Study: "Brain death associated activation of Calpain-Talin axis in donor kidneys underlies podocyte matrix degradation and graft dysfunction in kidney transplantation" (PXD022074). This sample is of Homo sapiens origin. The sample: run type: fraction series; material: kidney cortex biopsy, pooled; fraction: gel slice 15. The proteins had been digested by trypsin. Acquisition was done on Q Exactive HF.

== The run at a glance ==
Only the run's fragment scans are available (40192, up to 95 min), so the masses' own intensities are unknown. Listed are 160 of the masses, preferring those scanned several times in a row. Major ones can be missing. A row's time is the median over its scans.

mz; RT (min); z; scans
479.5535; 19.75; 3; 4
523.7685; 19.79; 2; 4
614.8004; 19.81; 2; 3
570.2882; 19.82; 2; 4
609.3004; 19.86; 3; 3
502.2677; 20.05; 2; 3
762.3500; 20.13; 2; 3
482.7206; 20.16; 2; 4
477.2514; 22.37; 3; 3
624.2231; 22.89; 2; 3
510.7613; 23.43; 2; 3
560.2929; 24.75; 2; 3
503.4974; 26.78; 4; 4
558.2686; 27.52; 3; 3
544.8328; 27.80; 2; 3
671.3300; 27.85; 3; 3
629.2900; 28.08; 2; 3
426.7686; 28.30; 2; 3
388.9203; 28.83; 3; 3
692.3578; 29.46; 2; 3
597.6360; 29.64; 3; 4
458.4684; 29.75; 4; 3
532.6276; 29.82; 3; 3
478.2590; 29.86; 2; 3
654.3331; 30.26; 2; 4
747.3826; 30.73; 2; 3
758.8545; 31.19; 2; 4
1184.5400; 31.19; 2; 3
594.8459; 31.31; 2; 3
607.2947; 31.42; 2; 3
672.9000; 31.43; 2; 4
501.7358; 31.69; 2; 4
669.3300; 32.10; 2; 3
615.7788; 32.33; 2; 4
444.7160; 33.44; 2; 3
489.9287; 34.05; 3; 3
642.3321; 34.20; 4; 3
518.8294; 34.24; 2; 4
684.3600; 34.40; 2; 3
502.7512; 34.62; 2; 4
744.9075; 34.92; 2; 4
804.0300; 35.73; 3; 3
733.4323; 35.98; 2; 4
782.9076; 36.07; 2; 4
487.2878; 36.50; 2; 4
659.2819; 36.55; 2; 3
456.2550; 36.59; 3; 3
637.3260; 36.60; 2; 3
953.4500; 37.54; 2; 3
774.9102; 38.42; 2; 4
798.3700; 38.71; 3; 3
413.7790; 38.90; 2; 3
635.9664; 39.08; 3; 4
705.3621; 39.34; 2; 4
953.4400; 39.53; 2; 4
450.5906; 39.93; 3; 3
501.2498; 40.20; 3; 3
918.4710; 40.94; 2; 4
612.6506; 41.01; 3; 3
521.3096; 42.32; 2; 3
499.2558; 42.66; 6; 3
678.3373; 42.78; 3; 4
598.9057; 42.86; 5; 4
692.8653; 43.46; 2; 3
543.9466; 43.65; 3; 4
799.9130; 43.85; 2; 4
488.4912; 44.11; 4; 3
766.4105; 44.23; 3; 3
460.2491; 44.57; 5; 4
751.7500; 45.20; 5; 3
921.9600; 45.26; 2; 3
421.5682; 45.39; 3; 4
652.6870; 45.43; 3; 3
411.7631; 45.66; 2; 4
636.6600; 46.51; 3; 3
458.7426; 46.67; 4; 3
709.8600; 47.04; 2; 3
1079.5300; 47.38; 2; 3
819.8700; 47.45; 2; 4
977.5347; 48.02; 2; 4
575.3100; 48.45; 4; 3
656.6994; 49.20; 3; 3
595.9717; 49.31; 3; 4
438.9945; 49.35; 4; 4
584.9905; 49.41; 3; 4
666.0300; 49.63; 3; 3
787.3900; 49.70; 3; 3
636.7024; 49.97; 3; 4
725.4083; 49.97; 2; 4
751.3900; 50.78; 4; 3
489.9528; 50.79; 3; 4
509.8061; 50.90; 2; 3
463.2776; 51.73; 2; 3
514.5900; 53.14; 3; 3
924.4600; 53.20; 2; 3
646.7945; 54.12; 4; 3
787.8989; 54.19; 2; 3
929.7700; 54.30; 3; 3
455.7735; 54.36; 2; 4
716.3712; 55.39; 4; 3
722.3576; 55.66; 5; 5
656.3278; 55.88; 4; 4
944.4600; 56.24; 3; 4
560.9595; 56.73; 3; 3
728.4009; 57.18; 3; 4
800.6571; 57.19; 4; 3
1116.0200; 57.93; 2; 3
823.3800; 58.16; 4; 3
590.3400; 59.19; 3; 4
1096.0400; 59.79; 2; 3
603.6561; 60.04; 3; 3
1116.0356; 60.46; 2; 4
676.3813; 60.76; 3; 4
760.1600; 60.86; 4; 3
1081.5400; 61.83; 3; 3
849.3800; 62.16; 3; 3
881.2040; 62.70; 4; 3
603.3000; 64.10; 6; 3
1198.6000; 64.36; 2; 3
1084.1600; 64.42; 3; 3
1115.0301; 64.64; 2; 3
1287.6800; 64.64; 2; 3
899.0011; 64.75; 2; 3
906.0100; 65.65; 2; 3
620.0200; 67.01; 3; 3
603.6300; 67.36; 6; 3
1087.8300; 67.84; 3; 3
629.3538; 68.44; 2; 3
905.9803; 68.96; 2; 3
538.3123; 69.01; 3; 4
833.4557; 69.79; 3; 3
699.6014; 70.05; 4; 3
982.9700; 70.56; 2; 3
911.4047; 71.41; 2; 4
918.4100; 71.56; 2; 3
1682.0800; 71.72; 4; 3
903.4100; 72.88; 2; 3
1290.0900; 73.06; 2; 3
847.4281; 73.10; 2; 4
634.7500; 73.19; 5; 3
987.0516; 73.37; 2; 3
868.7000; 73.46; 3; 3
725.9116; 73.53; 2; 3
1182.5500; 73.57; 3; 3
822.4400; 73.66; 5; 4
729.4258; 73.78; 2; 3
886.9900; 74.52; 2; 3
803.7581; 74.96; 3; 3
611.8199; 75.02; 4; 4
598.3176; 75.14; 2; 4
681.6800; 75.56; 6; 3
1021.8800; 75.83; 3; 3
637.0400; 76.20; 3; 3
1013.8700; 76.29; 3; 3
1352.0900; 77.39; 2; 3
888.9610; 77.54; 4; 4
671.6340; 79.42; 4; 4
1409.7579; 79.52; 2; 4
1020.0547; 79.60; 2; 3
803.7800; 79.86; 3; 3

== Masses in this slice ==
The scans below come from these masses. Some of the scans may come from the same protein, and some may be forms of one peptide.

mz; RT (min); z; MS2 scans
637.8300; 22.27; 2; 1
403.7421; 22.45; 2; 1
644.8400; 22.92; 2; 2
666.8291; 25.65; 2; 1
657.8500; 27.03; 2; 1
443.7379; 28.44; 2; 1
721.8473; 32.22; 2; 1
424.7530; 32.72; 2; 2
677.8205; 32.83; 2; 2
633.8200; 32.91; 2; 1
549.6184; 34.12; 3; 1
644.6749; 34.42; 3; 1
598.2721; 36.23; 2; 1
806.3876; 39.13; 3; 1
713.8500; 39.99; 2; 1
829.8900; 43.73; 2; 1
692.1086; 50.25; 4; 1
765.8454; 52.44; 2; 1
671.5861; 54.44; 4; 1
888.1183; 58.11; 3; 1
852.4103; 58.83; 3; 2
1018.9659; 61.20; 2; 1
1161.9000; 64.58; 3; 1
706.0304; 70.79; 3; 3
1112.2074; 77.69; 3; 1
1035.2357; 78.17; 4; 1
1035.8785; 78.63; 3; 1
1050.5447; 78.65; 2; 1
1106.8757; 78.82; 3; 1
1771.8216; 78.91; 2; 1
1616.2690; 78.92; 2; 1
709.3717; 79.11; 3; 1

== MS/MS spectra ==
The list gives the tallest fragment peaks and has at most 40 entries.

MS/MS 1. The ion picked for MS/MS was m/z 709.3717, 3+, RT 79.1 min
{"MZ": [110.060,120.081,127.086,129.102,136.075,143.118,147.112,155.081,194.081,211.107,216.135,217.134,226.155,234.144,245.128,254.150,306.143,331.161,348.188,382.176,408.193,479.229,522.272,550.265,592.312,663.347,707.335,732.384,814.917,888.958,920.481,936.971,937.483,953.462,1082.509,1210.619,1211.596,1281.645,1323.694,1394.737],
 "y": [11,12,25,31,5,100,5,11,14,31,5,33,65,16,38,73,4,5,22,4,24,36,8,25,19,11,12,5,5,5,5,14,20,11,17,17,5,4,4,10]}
Fragment ions:
ion	m/z
b2	254.15
a2	226.16
internal PF	245.13
y4	479.23
internal PF-CO	217.13
y1-H2O	129.10
internal PFYAA	550.27
internal PFY	408.19
y3	348.19
y5	592.31
y10	1210.62
y9	1082.51
y2	234.14
y16++	936.97
Imm-F	120.08
y6	707.34
y8	953.46
internal PFYAAL	663.35
y12	1394.74
y3-NH3	331.16
y1	147.11
Imm-Y	136.08
y14++	814.92
b6	732.38
y2-H2O	216.14
internal YAA	306.14
internal FYA	382.18
y11	1323.69
Assignment: (+26.02)-VQPFYAALKEFVDLMNSK - 0.85
From: Gamma-butyrobetaine dioxygenase (BBOX1, O75936)

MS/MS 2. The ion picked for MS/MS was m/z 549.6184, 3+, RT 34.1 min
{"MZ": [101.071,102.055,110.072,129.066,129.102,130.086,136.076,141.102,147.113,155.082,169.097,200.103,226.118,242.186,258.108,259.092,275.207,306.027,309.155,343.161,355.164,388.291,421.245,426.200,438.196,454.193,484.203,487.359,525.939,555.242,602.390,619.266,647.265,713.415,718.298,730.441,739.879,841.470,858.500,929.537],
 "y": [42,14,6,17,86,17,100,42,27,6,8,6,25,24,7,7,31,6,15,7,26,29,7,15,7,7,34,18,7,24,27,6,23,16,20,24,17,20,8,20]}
Fragment ions:
ion	m/z
Imm-Y	136.08
y1-H2O	129.10
Imm-Q	101.07
a2	141.10
internal PGAEE	484.20
y2	275.21
y3	388.29
y5	602.39
y1	147.11
b3	226.12
y6	730.44
b6	555.24
internal LK	242.19
internal PGAEEY	647.27
b7	718.30
y8	929.54
y7-NH3	841.47
y4	487.36
internal GA	129.07
y1-NH3	130.09
y13++	739.88
y6-NH3	713.42
b5	426.20
Imm-E	102.06
b2	169.10
y7	858.50
internal QDV	343.16
internal EE	259.09
y14+++	525.94
y7-NH3++	421.25
internal GAE	258.11
internal AQ	200.10
internal PG	155.08
Assignment: APGAEEYAQQDVLKK - 0.99
From: 2',3'-cyclic-nucleotide 3'-phosphodiesterase (CNP, P09543)

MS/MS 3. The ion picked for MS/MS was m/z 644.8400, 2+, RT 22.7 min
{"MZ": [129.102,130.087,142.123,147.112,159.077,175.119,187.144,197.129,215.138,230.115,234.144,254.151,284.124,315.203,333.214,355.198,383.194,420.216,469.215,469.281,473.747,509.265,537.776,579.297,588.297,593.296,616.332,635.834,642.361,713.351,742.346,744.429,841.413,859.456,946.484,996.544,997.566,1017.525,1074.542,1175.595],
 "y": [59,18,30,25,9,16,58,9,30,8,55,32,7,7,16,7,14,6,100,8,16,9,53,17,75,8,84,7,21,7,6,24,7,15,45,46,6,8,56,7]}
Fragment ions:
ion	m/z
y6	616.33
y12++	588.30
y1-H2O	129.10
a2	187.14
y11	1074.54
y2	234.14
y11++	537.78
y9	946.48
b3-H2O	254.15
b2	215.14
y1	147.11
y7	744.43
y1-NH3	130.09
y12-H2O++	579.30
y3	333.21
y9++	473.75
y8	859.46
internal PGEV	383.19
y10++	509.27
internal TG	159.08
b2-H2O	197.13
internal TGA	230.12
y10	1017.53
precursor-H2O++	635.83
y3-H2O	315.20
y12	1175.60
internal PGE	284.12
Assignment: LTGASDKPGEVSK - 0.99
From: Gamma-butyrobetaine dioxygenase (BBOX1, O75936)

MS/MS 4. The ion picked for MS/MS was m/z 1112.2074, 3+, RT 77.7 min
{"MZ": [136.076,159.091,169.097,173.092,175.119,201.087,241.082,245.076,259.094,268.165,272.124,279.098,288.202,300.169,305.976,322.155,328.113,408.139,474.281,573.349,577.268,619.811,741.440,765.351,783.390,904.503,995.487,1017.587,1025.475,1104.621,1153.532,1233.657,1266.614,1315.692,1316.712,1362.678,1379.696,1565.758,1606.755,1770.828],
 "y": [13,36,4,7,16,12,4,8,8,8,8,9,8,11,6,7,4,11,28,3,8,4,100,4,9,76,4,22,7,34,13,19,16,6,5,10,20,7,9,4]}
Fragment ions:
ion	m/z
y6	741.44
y7	904.50
Imm-W	159.09
y9	1104.62
y3	474.28
y8	1017.59
b13	1379.70
y10	1233.66
b12	1266.61
y1	175.12
b11	1153.53
Imm-Y	136.08
b2	201.09
internal YDE	408.14
internal LW	300.17
b13-NH3	1362.68
internal YD	279.10
y13	1606.76
b14++	783.39
y2	288.20
b11++	577.27
b3	272.12
internal EE	259.09
internal PAV	268.17
internal DE	245.08
a2	173.09
b14	1565.76
b10	1025.48
b13-CH4SO	1315.69
internal EE-H2O	241.08
internal PA	169.10
b8	765.35
y4	573.35
Assignment: AEALDGAHLM(+15.99)QILWYDEEESLYPAVWLR - 0.99
From: Gamma-butyrobetaine dioxygenase (BBOX1, O75936)

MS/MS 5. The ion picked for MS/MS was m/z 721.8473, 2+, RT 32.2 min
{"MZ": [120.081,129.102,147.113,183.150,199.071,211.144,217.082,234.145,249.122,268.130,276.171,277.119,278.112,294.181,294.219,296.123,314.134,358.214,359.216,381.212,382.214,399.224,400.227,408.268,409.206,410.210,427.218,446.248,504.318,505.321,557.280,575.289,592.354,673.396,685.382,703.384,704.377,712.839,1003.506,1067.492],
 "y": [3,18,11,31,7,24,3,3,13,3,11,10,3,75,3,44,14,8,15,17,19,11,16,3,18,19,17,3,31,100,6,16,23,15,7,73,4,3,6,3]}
Fragment ions:
ion	m/z
y1-H2O	129.10
a2	249.12
y1	147.11
b2	277.12
y9-CH4SO	1003.51
y9	1067.49
Imm-F	120.08
y2	234.15
precursor-H2O++	712.84
Assignment: EFVDLM(+15.99)NSKESK - 0.90
From: Gamma-butyrobetaine dioxygenase (BBOX1, O75936)

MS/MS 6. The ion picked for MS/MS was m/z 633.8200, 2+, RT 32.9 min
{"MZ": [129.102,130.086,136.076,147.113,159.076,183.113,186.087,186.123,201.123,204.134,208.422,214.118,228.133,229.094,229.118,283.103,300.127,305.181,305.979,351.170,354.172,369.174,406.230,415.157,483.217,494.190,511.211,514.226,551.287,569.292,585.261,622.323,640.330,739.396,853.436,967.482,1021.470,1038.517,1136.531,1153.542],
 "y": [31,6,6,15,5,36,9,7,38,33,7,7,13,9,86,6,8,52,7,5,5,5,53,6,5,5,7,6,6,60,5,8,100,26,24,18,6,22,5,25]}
Fragment ions:
ion	m/z
y6	640.33
b2	229.12
y5	569.29
y4	406.23
y3	305.18
a2	201.12
y2	204.13
y1-H2O	129.10
y7	739.40
y11	1153.54
y8	853.44
y10	1038.52
y9	967.48
y1	147.11
internal NN	229.09
internal AN	186.09
y6-H2O	622.32
internal ANN	300.13
b5-NH3	511.21
y2-H2O	186.12
internal NV	214.12
Imm-Y	136.08
y1-NH3	130.09
internal DANN	415.16
y5-H2O	551.29
y11-NH3	1136.53
internal TG	159.08
Assignment: IDANNVAYTTGK - 0.99
From: Gamma-butyrobetaine dioxygenase (BBOX1, O75936)

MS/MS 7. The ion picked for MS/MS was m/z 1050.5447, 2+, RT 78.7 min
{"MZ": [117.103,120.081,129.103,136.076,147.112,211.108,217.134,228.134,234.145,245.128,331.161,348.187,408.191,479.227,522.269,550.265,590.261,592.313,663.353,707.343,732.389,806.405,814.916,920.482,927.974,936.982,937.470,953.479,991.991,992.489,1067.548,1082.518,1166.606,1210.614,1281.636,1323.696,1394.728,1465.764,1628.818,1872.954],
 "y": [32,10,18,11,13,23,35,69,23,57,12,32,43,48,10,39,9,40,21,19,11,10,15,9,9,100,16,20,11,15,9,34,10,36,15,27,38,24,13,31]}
Relative to scan 1, this peptide measures about 26.02 Da lighter. The peaks in common include that scan's y6, y8, y9, y10, y11, y12, y14++ and y16++. Shifted by that mass: that scan's b2 to 228.13.
Fragment ions:
ion	m/z
y16++	936.98
b2	228.13
internal PF	245.13
y4	479.23
internal PFY	408.19
y5	592.31
internal PFYAA	550.27
y12	1394.73
y10	1210.61
internal PF-CO	217.13
y9	1082.52
y3	348.19
y16	1872.95
y11	1323.70
y13	1465.76
b2-NH3	211.11
y2	234.15
internal PFYAAL	663.35
y8	953.48
y6	707.34
y1-H2O	129.10
y14++	814.92
y17-NH3++	992.49
y1	147.11
y14	1628.82
y3-NH3	331.16
Imm-Y	136.08
Imm-F	120.08
y7	806.41
y16-H2O++	927.97
Assignment: VQPFYAALKEFVDLMNSK - 0.99
From: Gamma-butyrobetaine dioxygenase (BBOX1, O75936)

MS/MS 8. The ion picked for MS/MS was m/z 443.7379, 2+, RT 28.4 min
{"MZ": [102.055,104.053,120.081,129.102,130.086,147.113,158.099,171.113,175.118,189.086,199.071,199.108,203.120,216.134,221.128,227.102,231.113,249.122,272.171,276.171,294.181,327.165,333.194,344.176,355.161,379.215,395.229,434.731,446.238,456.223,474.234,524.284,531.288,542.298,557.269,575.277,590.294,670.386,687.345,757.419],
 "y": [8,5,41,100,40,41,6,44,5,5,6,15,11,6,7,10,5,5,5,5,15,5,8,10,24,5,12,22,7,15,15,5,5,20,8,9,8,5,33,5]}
Fragment ions:
ion	m/z
y1-H2O	129.10
y1	147.11
Imm-F	120.08
y1-NH3	130.09
precursor-H2O++	434.73
y4	542.30
y2	294.18
b4-H2O	474.23
y3	395.23
b5-H2O	575.28
a1	102.06
internal FT-CO	221.13
b2-H2O	199.07
internal SK	216.13
internal FT-H2O	231.11
b3-H2O	327.17
y5	670.39
internal FT	249.12
a2	189.09
y6++	379.22
y6	757.42
y2-H2O	276.17
y4-H2O	524.28
Assignment: ESKFTFK - 0.99
From: Gamma-butyrobetaine dioxygenase (BBOX1, O75936)

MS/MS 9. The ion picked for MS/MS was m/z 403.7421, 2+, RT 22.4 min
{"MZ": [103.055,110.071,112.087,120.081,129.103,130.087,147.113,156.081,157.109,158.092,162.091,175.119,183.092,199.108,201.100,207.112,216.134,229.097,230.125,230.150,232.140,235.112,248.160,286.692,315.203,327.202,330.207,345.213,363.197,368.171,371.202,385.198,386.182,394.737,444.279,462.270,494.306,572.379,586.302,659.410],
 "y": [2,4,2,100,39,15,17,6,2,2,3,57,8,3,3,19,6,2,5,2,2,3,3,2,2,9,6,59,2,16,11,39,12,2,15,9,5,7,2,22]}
Fragment ions:
ion	m/z
Imm-F	120.08
y3	345.21
y1-H2O	129.10
y6	659.41
a2	207.11
y1	147.11
y1-NH3	130.09
y4	444.28
y3-H2O	327.20
b4	462.27
y5	572.38
internal SK	216.13
y6++	330.21
y2	248.16
internal PT	199.11
internal SKV	315.20
y5++	286.69
precursor-H2O++	394.74
y2-H2O	230.15
Assignment: FSKVPTK - 0.99
From: ATPase GET3 (GET3, O43681)

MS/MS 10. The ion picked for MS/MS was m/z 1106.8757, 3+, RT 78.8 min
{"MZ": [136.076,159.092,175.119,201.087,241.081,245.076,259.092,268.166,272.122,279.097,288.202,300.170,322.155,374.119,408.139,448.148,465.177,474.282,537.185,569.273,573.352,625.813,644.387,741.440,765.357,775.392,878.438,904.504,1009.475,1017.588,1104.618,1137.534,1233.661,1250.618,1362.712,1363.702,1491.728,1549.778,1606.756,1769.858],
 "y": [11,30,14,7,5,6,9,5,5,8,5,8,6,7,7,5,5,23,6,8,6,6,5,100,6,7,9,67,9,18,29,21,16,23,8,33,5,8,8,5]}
Against scan 4, this peptide measures about 16.00 Da lighter. Shared peaks include that scan's y2, y3, y4, y6, y7, y8, y9 and y10. Moved by the same mass, divided by the ion's charge: that scan's b10 to 1009.48, b11 to 1137.53, b11++ to 569.27, b12 to 1250.62, b13 to 1363.70.
Fragment ions:
ion	m/z
y6	741.44
y7	904.50
b13	1363.70
Imm-W	159.09
y9	1104.62
b12	1250.62
y3	474.28
b11	1137.53
y8	1017.59
y10	1233.66
y1	175.12
Imm-Y	136.08
b10	1009.48
b9	878.44
internal EE	259.09
b11++	569.27
internal LW	300.17
b14	1549.78
internal YD	279.10
y11	1362.71
b14++	775.39
internal DEE	374.12
b2	201.09
internal YDE	408.14
internal DE	245.08
b8	765.36
b12++	625.81
internal YDEE	537.19
y4	573.35
internal PAV	268.17
y2	288.20
internal WYD	465.18
b3	272.12
internal EE-H2O	241.08
y5	644.39
Assignment: AEALDGAHLMQILWYDEEESLYPAVWLR - 0.99
From: Gamma-butyrobetaine dioxygenase (BBOX1, O75936)

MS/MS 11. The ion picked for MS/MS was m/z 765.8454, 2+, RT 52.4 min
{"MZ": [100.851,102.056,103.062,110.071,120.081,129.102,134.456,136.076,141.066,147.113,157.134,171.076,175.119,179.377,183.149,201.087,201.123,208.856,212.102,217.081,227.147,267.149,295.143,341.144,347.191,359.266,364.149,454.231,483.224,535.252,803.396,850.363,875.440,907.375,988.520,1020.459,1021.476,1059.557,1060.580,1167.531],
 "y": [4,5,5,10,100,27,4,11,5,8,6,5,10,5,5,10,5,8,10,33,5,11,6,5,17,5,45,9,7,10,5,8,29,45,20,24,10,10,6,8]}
Fragment ions:
ion	m/z
Imm-F	120.08
b3	364.15
y9	907.38
b2	217.08
y1-H2O	129.10
y10	1020.46
y3	347.19
internal FF-CO	267.15
y5	535.25
internal AE	201.09
y1	147.11
y8	850.36
y11	1167.53
internal FF	295.14
Imm-E	102.06
Assignment: TDFFIGGEEGMAEK - 0.99
From: Nuclear migration protein nudC (NUDC, Q9Y266)

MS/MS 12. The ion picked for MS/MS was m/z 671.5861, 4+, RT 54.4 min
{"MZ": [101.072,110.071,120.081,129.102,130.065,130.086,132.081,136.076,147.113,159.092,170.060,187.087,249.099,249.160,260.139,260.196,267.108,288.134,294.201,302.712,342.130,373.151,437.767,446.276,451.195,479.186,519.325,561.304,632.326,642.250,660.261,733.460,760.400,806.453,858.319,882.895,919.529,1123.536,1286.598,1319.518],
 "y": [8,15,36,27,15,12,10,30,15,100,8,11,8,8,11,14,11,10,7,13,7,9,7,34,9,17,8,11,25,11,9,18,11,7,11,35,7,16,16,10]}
Fragment ions:
ion	m/z
Imm-W	159.09
Imm-F	120.08
y14++	882.90
y3	446.28
Imm-Y	136.08
b2++	129.10
b6	733.46
internal PDEH	479.19
y10	1286.60
y9	1123.54
y1	147.11
Imm-H	110.07
y2	260.20
y1-NH3	130.09
y6	760.40
y4	561.30
internal EH	267.11
internal PDEHY	642.25
internal TW-CO	260.14
internal TW	288.13
internal ADW	373.15
Imm-Q	101.07
b4	519.33
internal EH-H2O	249.10
b7	919.53
internal PDE	342.13
Assignment: KKVYITWPDEHYSEFQADWLK - 0.99
From: Gamma-butyrobetaine dioxygenase (BBOX1, O75936)

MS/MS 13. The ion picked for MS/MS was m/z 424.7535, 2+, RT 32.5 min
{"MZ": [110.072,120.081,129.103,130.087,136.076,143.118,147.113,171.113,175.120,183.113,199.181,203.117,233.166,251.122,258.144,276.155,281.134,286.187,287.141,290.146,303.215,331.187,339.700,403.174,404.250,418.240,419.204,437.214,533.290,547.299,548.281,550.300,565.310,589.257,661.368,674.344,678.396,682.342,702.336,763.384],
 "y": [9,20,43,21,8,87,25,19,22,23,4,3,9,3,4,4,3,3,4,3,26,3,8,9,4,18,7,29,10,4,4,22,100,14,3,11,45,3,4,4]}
Fragment ions:
ion	m/z
y4	565.31
a2	143.12
y5	678.40
y1-H2O	129.10
y2	303.22
y1	147.11
y1-NH3	130.09
Imm-F	120.08
b2	171.11
y3	418.24
y5++	339.70
internal FDR	419.20
y4-NH3	548.28
y4-H2O	547.30
y5-NH3	661.37
y2-NH3	286.19
y5-NH3++	331.19
Assignment: GLIFDRK - 0.99
From: Gamma-butyrobetaine dioxygenase (BBOX1, O75936)

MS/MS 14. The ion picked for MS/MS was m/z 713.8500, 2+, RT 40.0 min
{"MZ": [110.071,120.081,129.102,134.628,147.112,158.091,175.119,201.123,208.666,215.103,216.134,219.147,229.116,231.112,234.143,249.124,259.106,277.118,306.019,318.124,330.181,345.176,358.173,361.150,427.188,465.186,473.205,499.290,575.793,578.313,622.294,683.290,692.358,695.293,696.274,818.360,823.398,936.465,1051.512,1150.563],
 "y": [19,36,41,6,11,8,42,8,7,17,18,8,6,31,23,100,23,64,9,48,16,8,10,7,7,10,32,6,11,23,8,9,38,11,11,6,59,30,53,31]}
Compared with scan 5, this peptide measures about 15.99 Da lighter. Recurring here: scan 5's b2, y1 and y2. Moved by the same mass: scan 5's y9 to 1051.51.
Fragment ions:
ion	m/z
a2	249.12
b2	277.12
y7	823.40
y9	1051.51
y1-H2O	129.10
y6	692.36
Imm-F	120.08
b4-H2O	473.21
y10	1150.56
b2-H2O	259.11
y2	234.14
y5	578.31
y2-H2O	216.13
internal VD	215.10
y1	147.11
y10++	575.79
b3-H2O	358.17
y3-H2O	345.18
internal DL-CO	201.12
internal DL	229.12
Assignment: EFVDLMNSKESK - 0.99
From: Gamma-butyrobetaine dioxygenase (BBOX1, O75936)

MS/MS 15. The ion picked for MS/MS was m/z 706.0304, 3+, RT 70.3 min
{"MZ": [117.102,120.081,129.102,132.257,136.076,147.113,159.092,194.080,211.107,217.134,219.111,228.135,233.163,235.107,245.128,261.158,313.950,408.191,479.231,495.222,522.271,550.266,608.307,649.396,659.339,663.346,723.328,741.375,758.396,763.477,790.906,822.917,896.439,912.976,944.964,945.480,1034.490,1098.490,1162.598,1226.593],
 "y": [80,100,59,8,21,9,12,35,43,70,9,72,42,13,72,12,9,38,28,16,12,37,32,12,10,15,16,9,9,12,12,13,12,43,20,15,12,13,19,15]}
Compared with scan 7, this peptide measures about 15.99 Da heavier. Shared peaks include scan 7's b2 and y1. Shifted by that mass: that scan's y4 to 495.22, y5 to 608.31, y6 to 723.33, y9 to 1098.49, y10 to 1226.59.
Fragment ions:
ion	m/z
Imm-F	120.08
b2	228.14
y1-H2O	129.10
y16-CH4SO++	912.98
b2-NH3	211.11
internal PFY	408.19
internal PFYAA	550.27
y5	608.31
Imm-Y	136.08
y16++	944.96
y10-CH4SO	1162.60
y6	723.33
y4	495.22
internal PFYAAL	663.35
y10	1226.59
y9	1098.49
y14++	822.92
y15++	896.44
y1	147.11
y13++	741.38
y7-CH4SO	758.40
Assignment: VQPFYAALKEFVDLM(+15.99)NSK - 0.99
From: Gamma-butyrobetaine dioxygenase (BBOX1, O75936)

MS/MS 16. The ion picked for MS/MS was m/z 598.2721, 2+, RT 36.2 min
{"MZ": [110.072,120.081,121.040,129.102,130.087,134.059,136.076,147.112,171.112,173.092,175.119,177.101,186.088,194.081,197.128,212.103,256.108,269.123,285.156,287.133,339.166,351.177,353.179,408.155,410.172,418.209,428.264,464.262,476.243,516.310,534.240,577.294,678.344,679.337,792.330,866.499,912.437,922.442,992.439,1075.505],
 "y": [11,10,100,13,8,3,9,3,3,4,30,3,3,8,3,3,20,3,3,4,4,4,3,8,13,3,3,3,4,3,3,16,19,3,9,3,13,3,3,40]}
Fragment ions: nothing assigned
Assignment: no reliable match

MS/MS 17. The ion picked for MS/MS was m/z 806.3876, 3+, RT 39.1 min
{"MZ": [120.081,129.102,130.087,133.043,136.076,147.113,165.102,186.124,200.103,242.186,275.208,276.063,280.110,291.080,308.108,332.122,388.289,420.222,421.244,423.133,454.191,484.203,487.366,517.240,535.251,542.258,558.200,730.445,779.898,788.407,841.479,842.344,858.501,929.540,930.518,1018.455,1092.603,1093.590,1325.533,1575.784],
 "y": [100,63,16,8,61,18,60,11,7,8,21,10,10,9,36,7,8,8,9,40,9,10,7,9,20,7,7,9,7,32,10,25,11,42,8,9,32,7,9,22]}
Against scan 2, the neutral mass is about 770.31 Da heavier. The peaks in common include scan 2's y1, y2, y3, y4, y6, y7 and y8. Shifted by that mass: scan 2's b6 to 1325.53 (b12 here).
Fragment ions:
ion	m/z
Imm-F	120.08
y1-H2O	129.10
Imm-Y	136.08
y8	929.54
b3	423.13
b2	308.11
y9	1092.60
y14++	788.41
b7	842.34
y14	1575.78
y2	275.21
y1	147.11
y1-NH3	130.09
internal GK	186.12
y7	858.50
a2	280.11
y7-NH3	841.48
internal C(+57.02)D	276.06
internal PGAEE	484.20
y7-NH3++	421.24
y6	730.45
b12	1325.53
internal LK	242.19
internal YGKA	420.22
Imm-C(cam)	133.04
y3	388.29
y14-NH3++	779.90
internal AQ	200.10
y4	487.37
Assignment: FC(+57.02)DYGKAPGAEEYAQQDVLKK - 0.99
From: 2',3'-cyclic-nucleotide 3'-phosphodiesterase (CNP, P09543)

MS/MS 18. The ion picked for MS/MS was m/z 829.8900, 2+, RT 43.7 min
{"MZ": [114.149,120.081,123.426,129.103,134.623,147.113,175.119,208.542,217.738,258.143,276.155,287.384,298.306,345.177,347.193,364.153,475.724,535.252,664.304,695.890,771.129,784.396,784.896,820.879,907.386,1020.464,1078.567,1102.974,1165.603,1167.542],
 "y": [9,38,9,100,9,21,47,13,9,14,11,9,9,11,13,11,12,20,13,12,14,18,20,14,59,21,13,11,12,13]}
Against scan 11, this peptide measures about 128.09 Da heavier. Shared peaks include that scan's y1, y3, y5, y9, y10 and y11. Moved by the same mass: that scan's b2 to 345.18 (b3 here).
Fragment ions:
ion	m/z
y1-H2O	129.10
y9	907.39
Imm-F	120.08
y10	1020.46
y1	147.11
y5	535.25
y2-H2O	258.14
precursor-H2O++	820.88
y3	347.19
y11	1167.54
y6	664.30
b3	345.18
internal TDF	364.15
y2	276.16
Assignment: KTDFFIGGEEGMAEK - 0.99
From: Nuclear migration protein nudC (NUDC, Q9Y266)

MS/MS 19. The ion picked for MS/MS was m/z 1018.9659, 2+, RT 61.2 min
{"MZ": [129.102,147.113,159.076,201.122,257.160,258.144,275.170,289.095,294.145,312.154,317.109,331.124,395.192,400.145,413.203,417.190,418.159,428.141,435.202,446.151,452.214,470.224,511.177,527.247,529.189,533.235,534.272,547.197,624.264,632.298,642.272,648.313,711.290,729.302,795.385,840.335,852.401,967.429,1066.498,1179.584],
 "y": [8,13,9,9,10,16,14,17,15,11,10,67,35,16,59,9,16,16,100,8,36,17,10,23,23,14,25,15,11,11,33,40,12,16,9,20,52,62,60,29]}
Fragment ions:
ion	m/z
y3	435.20
internal TGGD	331.12
y8	967.43
y9	1066.50
b4	413.20
y7	852.40
y5	648.31
b5-H2O	452.21
b4-H2O	395.19
b7	642.27
y10	1179.58
y4	534.27
b6	527.25
b9-H2O	840.34
internal C(+57.02)Q	289.10
b5	470.22
y2-NH3	258.14
b8	729.30
b3-H2O	294.15
y2	275.17
y1	147.11
b8-H2O	711.29
b3	312.15
b7-H2O	624.26
y2-H2O	257.16
internal GGDS	317.11
internal TV	201.12
internal TG	159.08
y6	795.39
y3-H2O	417.19
y1-H2O	129.10
Assignment: (-17.03)-QTVTGGDSEIVDGFNVC(+57.02)QK - 0.99
From: Gamma-butyrobetaine dioxygenase (BBOX1, O75936)

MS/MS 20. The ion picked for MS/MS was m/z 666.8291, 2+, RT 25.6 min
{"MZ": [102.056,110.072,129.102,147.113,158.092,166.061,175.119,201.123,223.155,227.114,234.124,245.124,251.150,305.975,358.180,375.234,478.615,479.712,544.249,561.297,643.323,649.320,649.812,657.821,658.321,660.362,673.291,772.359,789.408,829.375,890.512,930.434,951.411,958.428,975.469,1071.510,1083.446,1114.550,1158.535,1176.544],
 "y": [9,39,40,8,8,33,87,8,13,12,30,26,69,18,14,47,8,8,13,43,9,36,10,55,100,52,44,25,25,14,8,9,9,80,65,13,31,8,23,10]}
Fragment ions:
ion	m/z
precursor-NH3++	658.32
y1	175.12
b10	958.43
y9	975.47
precursor-H2O++	657.82
y6	660.36
y3	375.23
b7	673.29
y5	561.30
y2-NH3	245.12
b8	772.36
y7	789.41
b12	1158.54
b4	358.18
b9	829.38
b6	544.25
b11	1071.51
Imm-E	102.06
y1-NH3	158.09
b10++	479.71
y10-NH3	1114.55
internal LS	201.12
Assignment: GGSRGEEVGELSR - 0.99
From: 2',3'-cyclic-nucleotide 3'-phosphodiesterase (CNP, P09543)

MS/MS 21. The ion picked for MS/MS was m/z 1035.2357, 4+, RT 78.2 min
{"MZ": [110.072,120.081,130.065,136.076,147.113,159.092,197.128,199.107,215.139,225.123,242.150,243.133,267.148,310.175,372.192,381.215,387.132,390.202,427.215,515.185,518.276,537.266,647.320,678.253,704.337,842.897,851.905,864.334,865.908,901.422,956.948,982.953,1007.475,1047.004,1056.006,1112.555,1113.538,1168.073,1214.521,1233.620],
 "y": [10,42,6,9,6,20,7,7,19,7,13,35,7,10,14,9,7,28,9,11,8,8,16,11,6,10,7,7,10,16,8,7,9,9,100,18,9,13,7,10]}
Fragment ions:
ion	m/z
y17++	1056.01
Imm-F	120.08
b2	243.13
b3	390.20
Imm-W	159.09
a2	215.14
y18++	1112.56
y5	647.32
b3-H2O	372.19
y19-NH3++	1168.07
internal LQ	242.15
internal PEC(+57.02)QY	678.25
y2	310.18
y13++	842.90
Imm-H	110.07
y3	381.22
y16++	1007.48
Imm-Y	136.08
internal PTLD	427.22
y17-H2O++	1047.00
y15++	956.95
y4	518.28
b4	537.27
b9	1214.52
internal PT	199.11
internal PEC(+57.02)	387.13
internal PEC(+57.02)QYW	864.33
b2-H2O	225.12
y17+++	704.34
y1	147.11
Assignment: ELFFPEC(+57.02)QYWGSELQLPTLDFEDVLRYDEHAYK - 0.90
From: Gamma-butyrobetaine dioxygenase (BBOX1, O75936)

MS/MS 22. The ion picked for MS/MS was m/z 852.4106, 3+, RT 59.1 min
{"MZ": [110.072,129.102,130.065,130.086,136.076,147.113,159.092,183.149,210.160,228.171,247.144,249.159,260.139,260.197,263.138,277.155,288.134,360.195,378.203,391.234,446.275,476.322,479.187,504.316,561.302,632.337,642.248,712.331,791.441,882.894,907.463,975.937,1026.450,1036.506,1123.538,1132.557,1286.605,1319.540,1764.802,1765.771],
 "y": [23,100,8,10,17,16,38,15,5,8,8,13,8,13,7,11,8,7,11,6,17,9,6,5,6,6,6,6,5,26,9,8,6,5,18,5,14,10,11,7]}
Relative to scan 12, this peptide measures about 128.11 Da lighter. Shared peaks include scan 12's y1, y2, y3, y4, y9, y10 and y14++. Shifted by that mass: scan 12's b7 to 791.44 (b6 here).
Fragment ions:
ion	m/z
y1-H2O	129.10
Imm-W	159.09
y14++	882.89
Imm-H	110.07
y9	1123.54
y3	446.28
Imm-Y	136.08
y1	147.11
y10	1286.61
y2	260.20
internal YI-CO	249.16
y14	1764.80
internal YIT	378.20
internal YI	277.16
y1-NH3	130.09
y7	907.46
a4	476.32
b2	228.17
internal TW	288.13
y15++	975.94
internal TW-CO	260.14
internal VY	263.14
internal PDEH	479.19
y4	561.30
internal PDEHY	642.25
y11++	712.33
b3	391.23
y5	632.34
y16++	1026.45
y8	1036.51
b2-H2O	210.16
b6	791.44
b4	504.32
b9	1132.56
Assignment: KVYITWPDEHYSEFQADWLK - 0.99
From: Gamma-butyrobetaine dioxygenase (BBOX1, O75936)

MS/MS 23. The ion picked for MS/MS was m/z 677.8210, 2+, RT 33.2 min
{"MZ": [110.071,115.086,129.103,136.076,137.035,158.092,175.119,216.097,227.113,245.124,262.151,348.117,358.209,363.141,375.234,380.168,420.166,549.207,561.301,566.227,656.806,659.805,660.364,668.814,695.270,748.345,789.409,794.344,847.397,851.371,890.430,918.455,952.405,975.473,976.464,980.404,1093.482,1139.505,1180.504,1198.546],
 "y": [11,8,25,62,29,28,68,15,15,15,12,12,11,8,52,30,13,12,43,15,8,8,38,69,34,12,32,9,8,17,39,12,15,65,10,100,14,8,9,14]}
Fragment ions: nothing assigned
Assignment: unidentified

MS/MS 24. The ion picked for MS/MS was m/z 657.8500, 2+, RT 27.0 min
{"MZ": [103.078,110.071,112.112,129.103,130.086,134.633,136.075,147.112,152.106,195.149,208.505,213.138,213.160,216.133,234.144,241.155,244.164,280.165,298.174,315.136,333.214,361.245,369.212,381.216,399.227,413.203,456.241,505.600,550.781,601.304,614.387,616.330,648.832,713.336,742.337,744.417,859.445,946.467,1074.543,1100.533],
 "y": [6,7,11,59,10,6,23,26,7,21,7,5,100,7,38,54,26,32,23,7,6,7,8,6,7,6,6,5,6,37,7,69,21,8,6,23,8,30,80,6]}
Fragment ions:
ion	m/z
a2	213.16
y11	1074.54
y6	616.33
y1-H2O	129.10
b2	241.16
y2	234.14
b3-H2O	280.17
y9	946.47
y1	147.11
y7	744.42
b3	298.17
precursor-H2O++	648.83
a1	112.11
y1-NH3	130.09
b4	369.21
y8	859.45
y2-H2O	216.13
y3	333.21
b5	456.24
Assignment: (+26.02)-LTGASDKPGEVSK - 0.35
From: Gamma-butyrobetaine dioxygenase (BBOX1, O75936), if the peptide is right

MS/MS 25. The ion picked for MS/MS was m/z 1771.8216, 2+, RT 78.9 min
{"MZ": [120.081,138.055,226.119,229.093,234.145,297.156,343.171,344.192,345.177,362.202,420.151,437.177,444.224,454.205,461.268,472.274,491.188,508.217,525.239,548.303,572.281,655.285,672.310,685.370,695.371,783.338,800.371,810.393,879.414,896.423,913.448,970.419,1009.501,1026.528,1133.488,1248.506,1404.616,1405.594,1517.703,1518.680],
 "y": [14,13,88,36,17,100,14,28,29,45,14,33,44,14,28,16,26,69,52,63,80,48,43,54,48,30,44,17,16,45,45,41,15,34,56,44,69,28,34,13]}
Fragment ions:
ion	m/z
internal PQA	297.16
internal PQ	226.12
internal PQAFQ	572.28
b5-NH3	508.22
y12	1404.62
y5	548.30
y9	1133.49
internal PQAFQI	685.37
b5	525.24
y6	695.37
b6-NH3	655.29
y3	362.20
b8	913.45
b8-NH3	896.42
y10	1248.51
internal PQAF	444.22
b7	800.37
b6	672.31
y8	970.42
b2	229.09
b9	1026.53
y13	1517.70
b4-NH3	437.18
b7-NH3	783.34
y3-NH3	345.18
y3-H2O	344.19
y4	461.27
y7	810.39
y2	234.15
b9-NH3	1009.50
b4	454.21
Imm-F	120.08
Assignment: NNPQAFQILSSTFVDFTDIGVDYC(+57.02)DFSVQSK - 0.99
From: Gamma-butyrobetaine dioxygenase (BBOX1, O75936)

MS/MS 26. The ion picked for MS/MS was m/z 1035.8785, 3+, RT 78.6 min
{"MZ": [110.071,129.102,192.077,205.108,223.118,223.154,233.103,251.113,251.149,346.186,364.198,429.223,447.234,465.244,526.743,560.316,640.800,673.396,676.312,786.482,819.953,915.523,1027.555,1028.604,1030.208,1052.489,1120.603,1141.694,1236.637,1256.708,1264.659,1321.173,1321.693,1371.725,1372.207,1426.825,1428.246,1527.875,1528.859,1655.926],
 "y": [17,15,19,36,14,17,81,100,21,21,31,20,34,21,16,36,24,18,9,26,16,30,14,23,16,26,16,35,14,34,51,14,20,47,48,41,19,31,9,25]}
Fragment ions:
ion	m/z
b2	251.11
b2-H2O	233.10
y23++	1264.66
y25++	1371.73
y12	1426.83
y4	560.32
y9	1141.69
y10	1256.71
b4-H2O	447.23
b3	364.20
y13	1527.88
y7	915.52
b10	1052.49
y6	786.48
y14	1655.93
b12++	640.80
y8	1028.60
internal HI	251.15
b4	465.24
b3-H2O	346.19
y26++	1428.25
y5	673.40
internal HI-CO	223.15
Imm-H	110.07
precursor-NH3+++	1030.21
y14-NH3++	819.95
b10++	526.74
y20++	1120.60
y1-H2O	129.10
a2	223.12
y24++	1321.17
b13++	676.31
Assignment: (+42.01)-AHITLGC(+57.02)AADVEAVQTGLDLLEILRQEK - 0.80
From: 2',3'-cyclic-nucleotide 3'-phosphodiesterase (CNP, P09543), if the peptide is right

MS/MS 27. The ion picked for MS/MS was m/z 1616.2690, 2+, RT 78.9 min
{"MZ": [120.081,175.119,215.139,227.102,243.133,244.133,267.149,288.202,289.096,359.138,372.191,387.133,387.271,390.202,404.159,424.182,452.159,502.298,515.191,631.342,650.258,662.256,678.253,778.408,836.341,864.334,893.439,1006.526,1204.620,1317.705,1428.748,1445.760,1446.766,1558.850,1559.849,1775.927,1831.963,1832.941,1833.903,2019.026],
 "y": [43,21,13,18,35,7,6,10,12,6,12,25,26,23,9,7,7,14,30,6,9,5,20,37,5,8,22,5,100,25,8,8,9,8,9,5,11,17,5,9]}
Fragment ions:
ion	m/z
y10	1204.62
Imm-F	120.08
y6	778.41
b2	243.13
internal PEC(+57.02)Q	515.19
y3	387.27
y11	1317.71
internal PEC(+57.02)	387.13
b3	390.20
y7	893.44
y1	175.12
internal PEC(+57.02)QY	678.25
internal PE	227.10
y4	502.30
a2	215.14
b3-H2O	372.19
internal C(+57.02)Q	289.10
y2	288.20
y13 iso1	1559.85
y12 iso1	1446.77
y13	1558.85
internal PEC(+57.02)QYW	864.33
y12-NH3	1428.75
y12	1445.76
internal C(+57.02)QY	452.16
y5	631.34
y8	1006.53
Assignment: ELFFPEC(+57.02)QYWGSELQLPTLDFEDVLR - 0.99
From: Gamma-butyrobetaine dioxygenase (BBOX1, O75936)

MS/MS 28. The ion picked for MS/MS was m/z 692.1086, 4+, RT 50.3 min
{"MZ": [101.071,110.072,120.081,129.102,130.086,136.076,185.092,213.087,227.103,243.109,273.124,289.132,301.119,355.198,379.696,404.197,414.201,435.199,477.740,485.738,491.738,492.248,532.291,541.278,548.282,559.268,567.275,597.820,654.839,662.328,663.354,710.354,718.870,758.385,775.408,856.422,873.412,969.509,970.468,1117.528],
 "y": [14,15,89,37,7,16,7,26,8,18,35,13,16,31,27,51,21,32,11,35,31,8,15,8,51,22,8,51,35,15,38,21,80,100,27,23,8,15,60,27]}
Fragment ions:
ion	m/z
y6	758.39
Imm-F	120.08
b12++	718.87
y8	970.47
b9++	548.28
y3	404.20
b10++	597.82
y1-H2O	129.10
b11++	654.84
y8++	485.74
b7++	435.20
b8++	491.74
internal PEK	355.20
b13++	775.41
y9	1117.53
y6++	379.70
internal PD	213.09
y9++	559.27
b12-NH3++	710.35
internal NQ	243.11
y4	532.29
Imm-H	110.07
Imm-Q	101.07
b2	289.13
y7	873.41
internal PDPEK	567.28
internal PE	227.10
y1-NH3	130.09
internal PD-CO	185.09
Assignment: C(+57.02)KIDTHNIIVNQLVFPDPEKPC(+57.02)K - 0.99
From: ATPase GET3 (GET3, O43681)

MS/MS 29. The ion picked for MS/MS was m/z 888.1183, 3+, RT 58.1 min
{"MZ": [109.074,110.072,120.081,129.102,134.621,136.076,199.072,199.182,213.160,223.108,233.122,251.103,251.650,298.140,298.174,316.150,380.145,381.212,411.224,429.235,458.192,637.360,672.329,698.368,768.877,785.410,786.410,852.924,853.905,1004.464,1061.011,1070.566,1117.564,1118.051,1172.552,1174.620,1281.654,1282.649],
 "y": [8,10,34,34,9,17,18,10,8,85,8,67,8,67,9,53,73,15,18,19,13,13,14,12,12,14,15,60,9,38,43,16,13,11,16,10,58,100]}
Fragment ions:
ion	m/z
b3-H2O	298.14
y15++	852.92
b3	316.15
y19++	1061.01
y18++	1004.46
y1-H2O	129.10
Imm-F	120.08
b4	429.24
b2-H2O	199.07
b4-H2O	411.22
y10	1172.55
y3	381.21
y5	637.36
y20++	1117.56
y13++	768.88
Imm-H	110.07
internal VL	213.16
Assignment: ESVLIISTDPAHNISDAFDQKFSK - 0.90
From: ATPase GET3 (GET3, O43681)

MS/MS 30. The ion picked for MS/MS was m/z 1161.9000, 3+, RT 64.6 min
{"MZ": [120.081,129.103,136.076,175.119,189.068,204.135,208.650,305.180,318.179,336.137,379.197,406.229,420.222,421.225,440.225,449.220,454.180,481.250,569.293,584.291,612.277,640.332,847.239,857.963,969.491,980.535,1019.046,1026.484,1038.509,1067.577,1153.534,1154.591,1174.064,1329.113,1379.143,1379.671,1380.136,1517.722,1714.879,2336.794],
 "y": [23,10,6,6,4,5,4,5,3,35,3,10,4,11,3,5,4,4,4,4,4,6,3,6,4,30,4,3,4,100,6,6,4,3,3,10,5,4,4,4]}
Fragment ions:
ion	m/z
b3	336.14
Imm-F	120.08
a4	421.23
y24++	1379.67
y4	406.23
y1-H2O	129.10
y6	640.33
y11	1153.53
Imm-Y	136.08
y3	305.18
y2	204.14
b4	449.22
b2	189.07
b5	612.28
y10	1038.51
a5	584.29
y5	569.29
y21++	1174.06
y26++	1517.72
y23++	1329.11
internal GFL	318.18
Assignment: MGFLYLTFYGHTWQVQ(+0.98)DKIDANNVAYTTGK via the M+1 peak - 0.45 or MGFLYLTFYGHTWQ(+0.98)VQDKIDANNVAYTTGK via the M+1 peak - 0.45
From: Gamma-butyrobetaine dioxygenase (BBOX1, O75936)

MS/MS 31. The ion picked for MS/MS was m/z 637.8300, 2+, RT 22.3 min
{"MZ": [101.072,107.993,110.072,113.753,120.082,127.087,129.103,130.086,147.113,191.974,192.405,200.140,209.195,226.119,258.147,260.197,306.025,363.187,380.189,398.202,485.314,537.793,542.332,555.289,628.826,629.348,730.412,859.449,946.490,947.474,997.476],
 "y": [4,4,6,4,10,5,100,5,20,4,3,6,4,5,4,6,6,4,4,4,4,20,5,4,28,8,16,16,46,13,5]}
Fragment ions:
ion	m/z
y1-H2O	129.10
y9	946.49
precursor-H2O++	628.83
y10++	537.79
y1	147.11
y7	730.41
y8	859.45
internal AK	200.14
y2	260.20
y5	542.33
y1-NH3	130.09
b10-H2O	997.48
internal PQ	226.12
b4-H2O	398.20
y4	485.31
Imm-Q	101.07
Assignment: EAKSETSGPQIK - 0.90
From: Nuclear migration protein nudC (NUDC, Q9Y266)

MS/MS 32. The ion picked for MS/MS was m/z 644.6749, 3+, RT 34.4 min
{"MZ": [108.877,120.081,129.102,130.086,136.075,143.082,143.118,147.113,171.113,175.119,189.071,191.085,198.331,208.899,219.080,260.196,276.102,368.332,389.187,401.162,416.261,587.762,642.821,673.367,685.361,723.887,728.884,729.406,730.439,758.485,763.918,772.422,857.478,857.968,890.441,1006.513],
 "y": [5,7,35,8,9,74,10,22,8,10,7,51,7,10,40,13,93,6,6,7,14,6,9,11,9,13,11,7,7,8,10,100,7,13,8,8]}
Fragment ions:
ion	m/z
y13++	772.42
b3	276.10
a2	191.09
b2	219.08
y1-H2O	129.10
y1	147.11
y12++	723.89
y2	260.20
y11++	673.37
y13-NH3++	763.92
internal GL-CO	143.12
b12-H2O++	642.82
y6	758.49
internal GL	171.11
y1-NH3	130.09
y15++	857.48
internal MG	189.07
b4	389.19
Assignment: SMGLPTSDEQKKQEILK - 0.99
From: Nuclear migration protein nudC (NUDC, Q9Y266)

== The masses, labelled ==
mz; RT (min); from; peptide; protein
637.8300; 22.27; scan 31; EAKSETSGPQIK; NUDC
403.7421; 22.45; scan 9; FSKVPTK; GET3
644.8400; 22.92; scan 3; LTGASDKPGEVSK; BBOX1
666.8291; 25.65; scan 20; GGSRGEEVGELSR; CNP
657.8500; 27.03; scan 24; (+26.02)-LTGASDKPGEVSK (only a guess); BBOX1, if the peptide is right
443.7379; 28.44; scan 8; ESKFTFK; BBOX1
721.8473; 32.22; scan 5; EFVDLM(+15.99)NSKESK; BBOX1
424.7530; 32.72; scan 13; GLIFDRK; BBOX1
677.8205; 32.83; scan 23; unlabelled; -
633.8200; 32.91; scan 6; IDANNVAYTTGK; BBOX1
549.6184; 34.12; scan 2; APGAEEYAQQDVLKK; CNP
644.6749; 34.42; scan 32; SMGLPTSDEQKKQEILK; NUDC
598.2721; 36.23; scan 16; unlabelled; -
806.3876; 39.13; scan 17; FC(+57.02)DYGKAPGAEEYAQQDVLKK; CNP
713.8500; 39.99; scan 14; EFVDLMNSKESK; BBOX1
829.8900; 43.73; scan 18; KTDFFIGGEEGMAEK; NUDC
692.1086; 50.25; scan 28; C(+57.02)KIDTHNIIVNQLVFPDPEKPC(+57.02)K; GET3
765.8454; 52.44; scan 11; TDFFIGGEEGMAEK; NUDC
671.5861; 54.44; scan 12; KKVYITWPDEHYSEFQADWLK; BBOX1
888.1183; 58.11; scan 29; ESVLIISTDPAHNISDAFDQKFSK; GET3
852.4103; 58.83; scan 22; KVYITWPDEHYSEFQADWLK; BBOX1
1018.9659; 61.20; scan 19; (-17.03)-QTVTGGDSEIVDGFNVC(+57.02)QK; BBOX1
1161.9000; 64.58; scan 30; MGFLYLTFYGHTWQVQ(+0.98)DKIDANNVAYTTGK via the M+1 peak (uncertain); BBOX1
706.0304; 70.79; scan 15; VQPFYAALKEFVDLM(+15.99)NSK; BBOX1
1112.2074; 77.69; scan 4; AEALDGAHLM(+15.99)QILWYDEEESLYPAVWLR; BBOX1
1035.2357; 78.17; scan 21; ELFFPEC(+57.02)QYWGSELQLPTLDFEDVLRYDEHAYK; BBOX1
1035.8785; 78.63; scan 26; (+42.01)-AHITLGC(+57.02)AADVEAVQTGLDLLEILRQEK (uncertain); CNP, if the peptide is right
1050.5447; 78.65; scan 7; VQPFYAALKEFVDLMNSK; BBOX1
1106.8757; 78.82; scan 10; AEALDGAHLMQILWYDEEESLYPAVWLR; BBOX1
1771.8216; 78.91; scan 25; NNPQAFQILSSTFVDFTDIGVDYC(+57.02)DFSVQSK; BBOX1
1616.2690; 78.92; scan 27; ELFFPEC(+57.02)QYWGSELQLPTLDFEDVLR; BBOX1
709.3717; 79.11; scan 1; (+26.02)-VQPFYAALKEFVDLMNSK; BBOX1

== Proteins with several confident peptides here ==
- Scans 1, 3, 4, 5, 6, 7, 8, 10, 12, 13, 14, 15, 19, 21, 22, 25, 27 and 30: 14 peptides of Gamma-butyrobetaine dioxygenase (BBOX1, O75936). These scans cover residues 8-35, 66-92, 107-139, 152-164, 169-198, 222-240, 244-274 and 307-331 of its 387 residues. Scan 24 may belong here too.
- Scans 2, 17 and 20: 3 peptides of 2',3'-cyclic-nucleotide 3'-phosphodiesterase (CNP, P09543). These scans cover residues 256-276 and 357-369 of its 421 residues. Scan 26 may belong here too.
- Scans 9, 28 and 29: 3 peptides of ATPase GET3 (GET3, O43681). These scans cover residues 66-93 and 268-290 of its 348 residues.
- Scans 11, 18, 31 and 32: 4 peptides of Nuclear migration protein nudC (NUDC, Q9Y266). These scans cover residues 39-53, 94-105 and 298-314 of its 331 residues.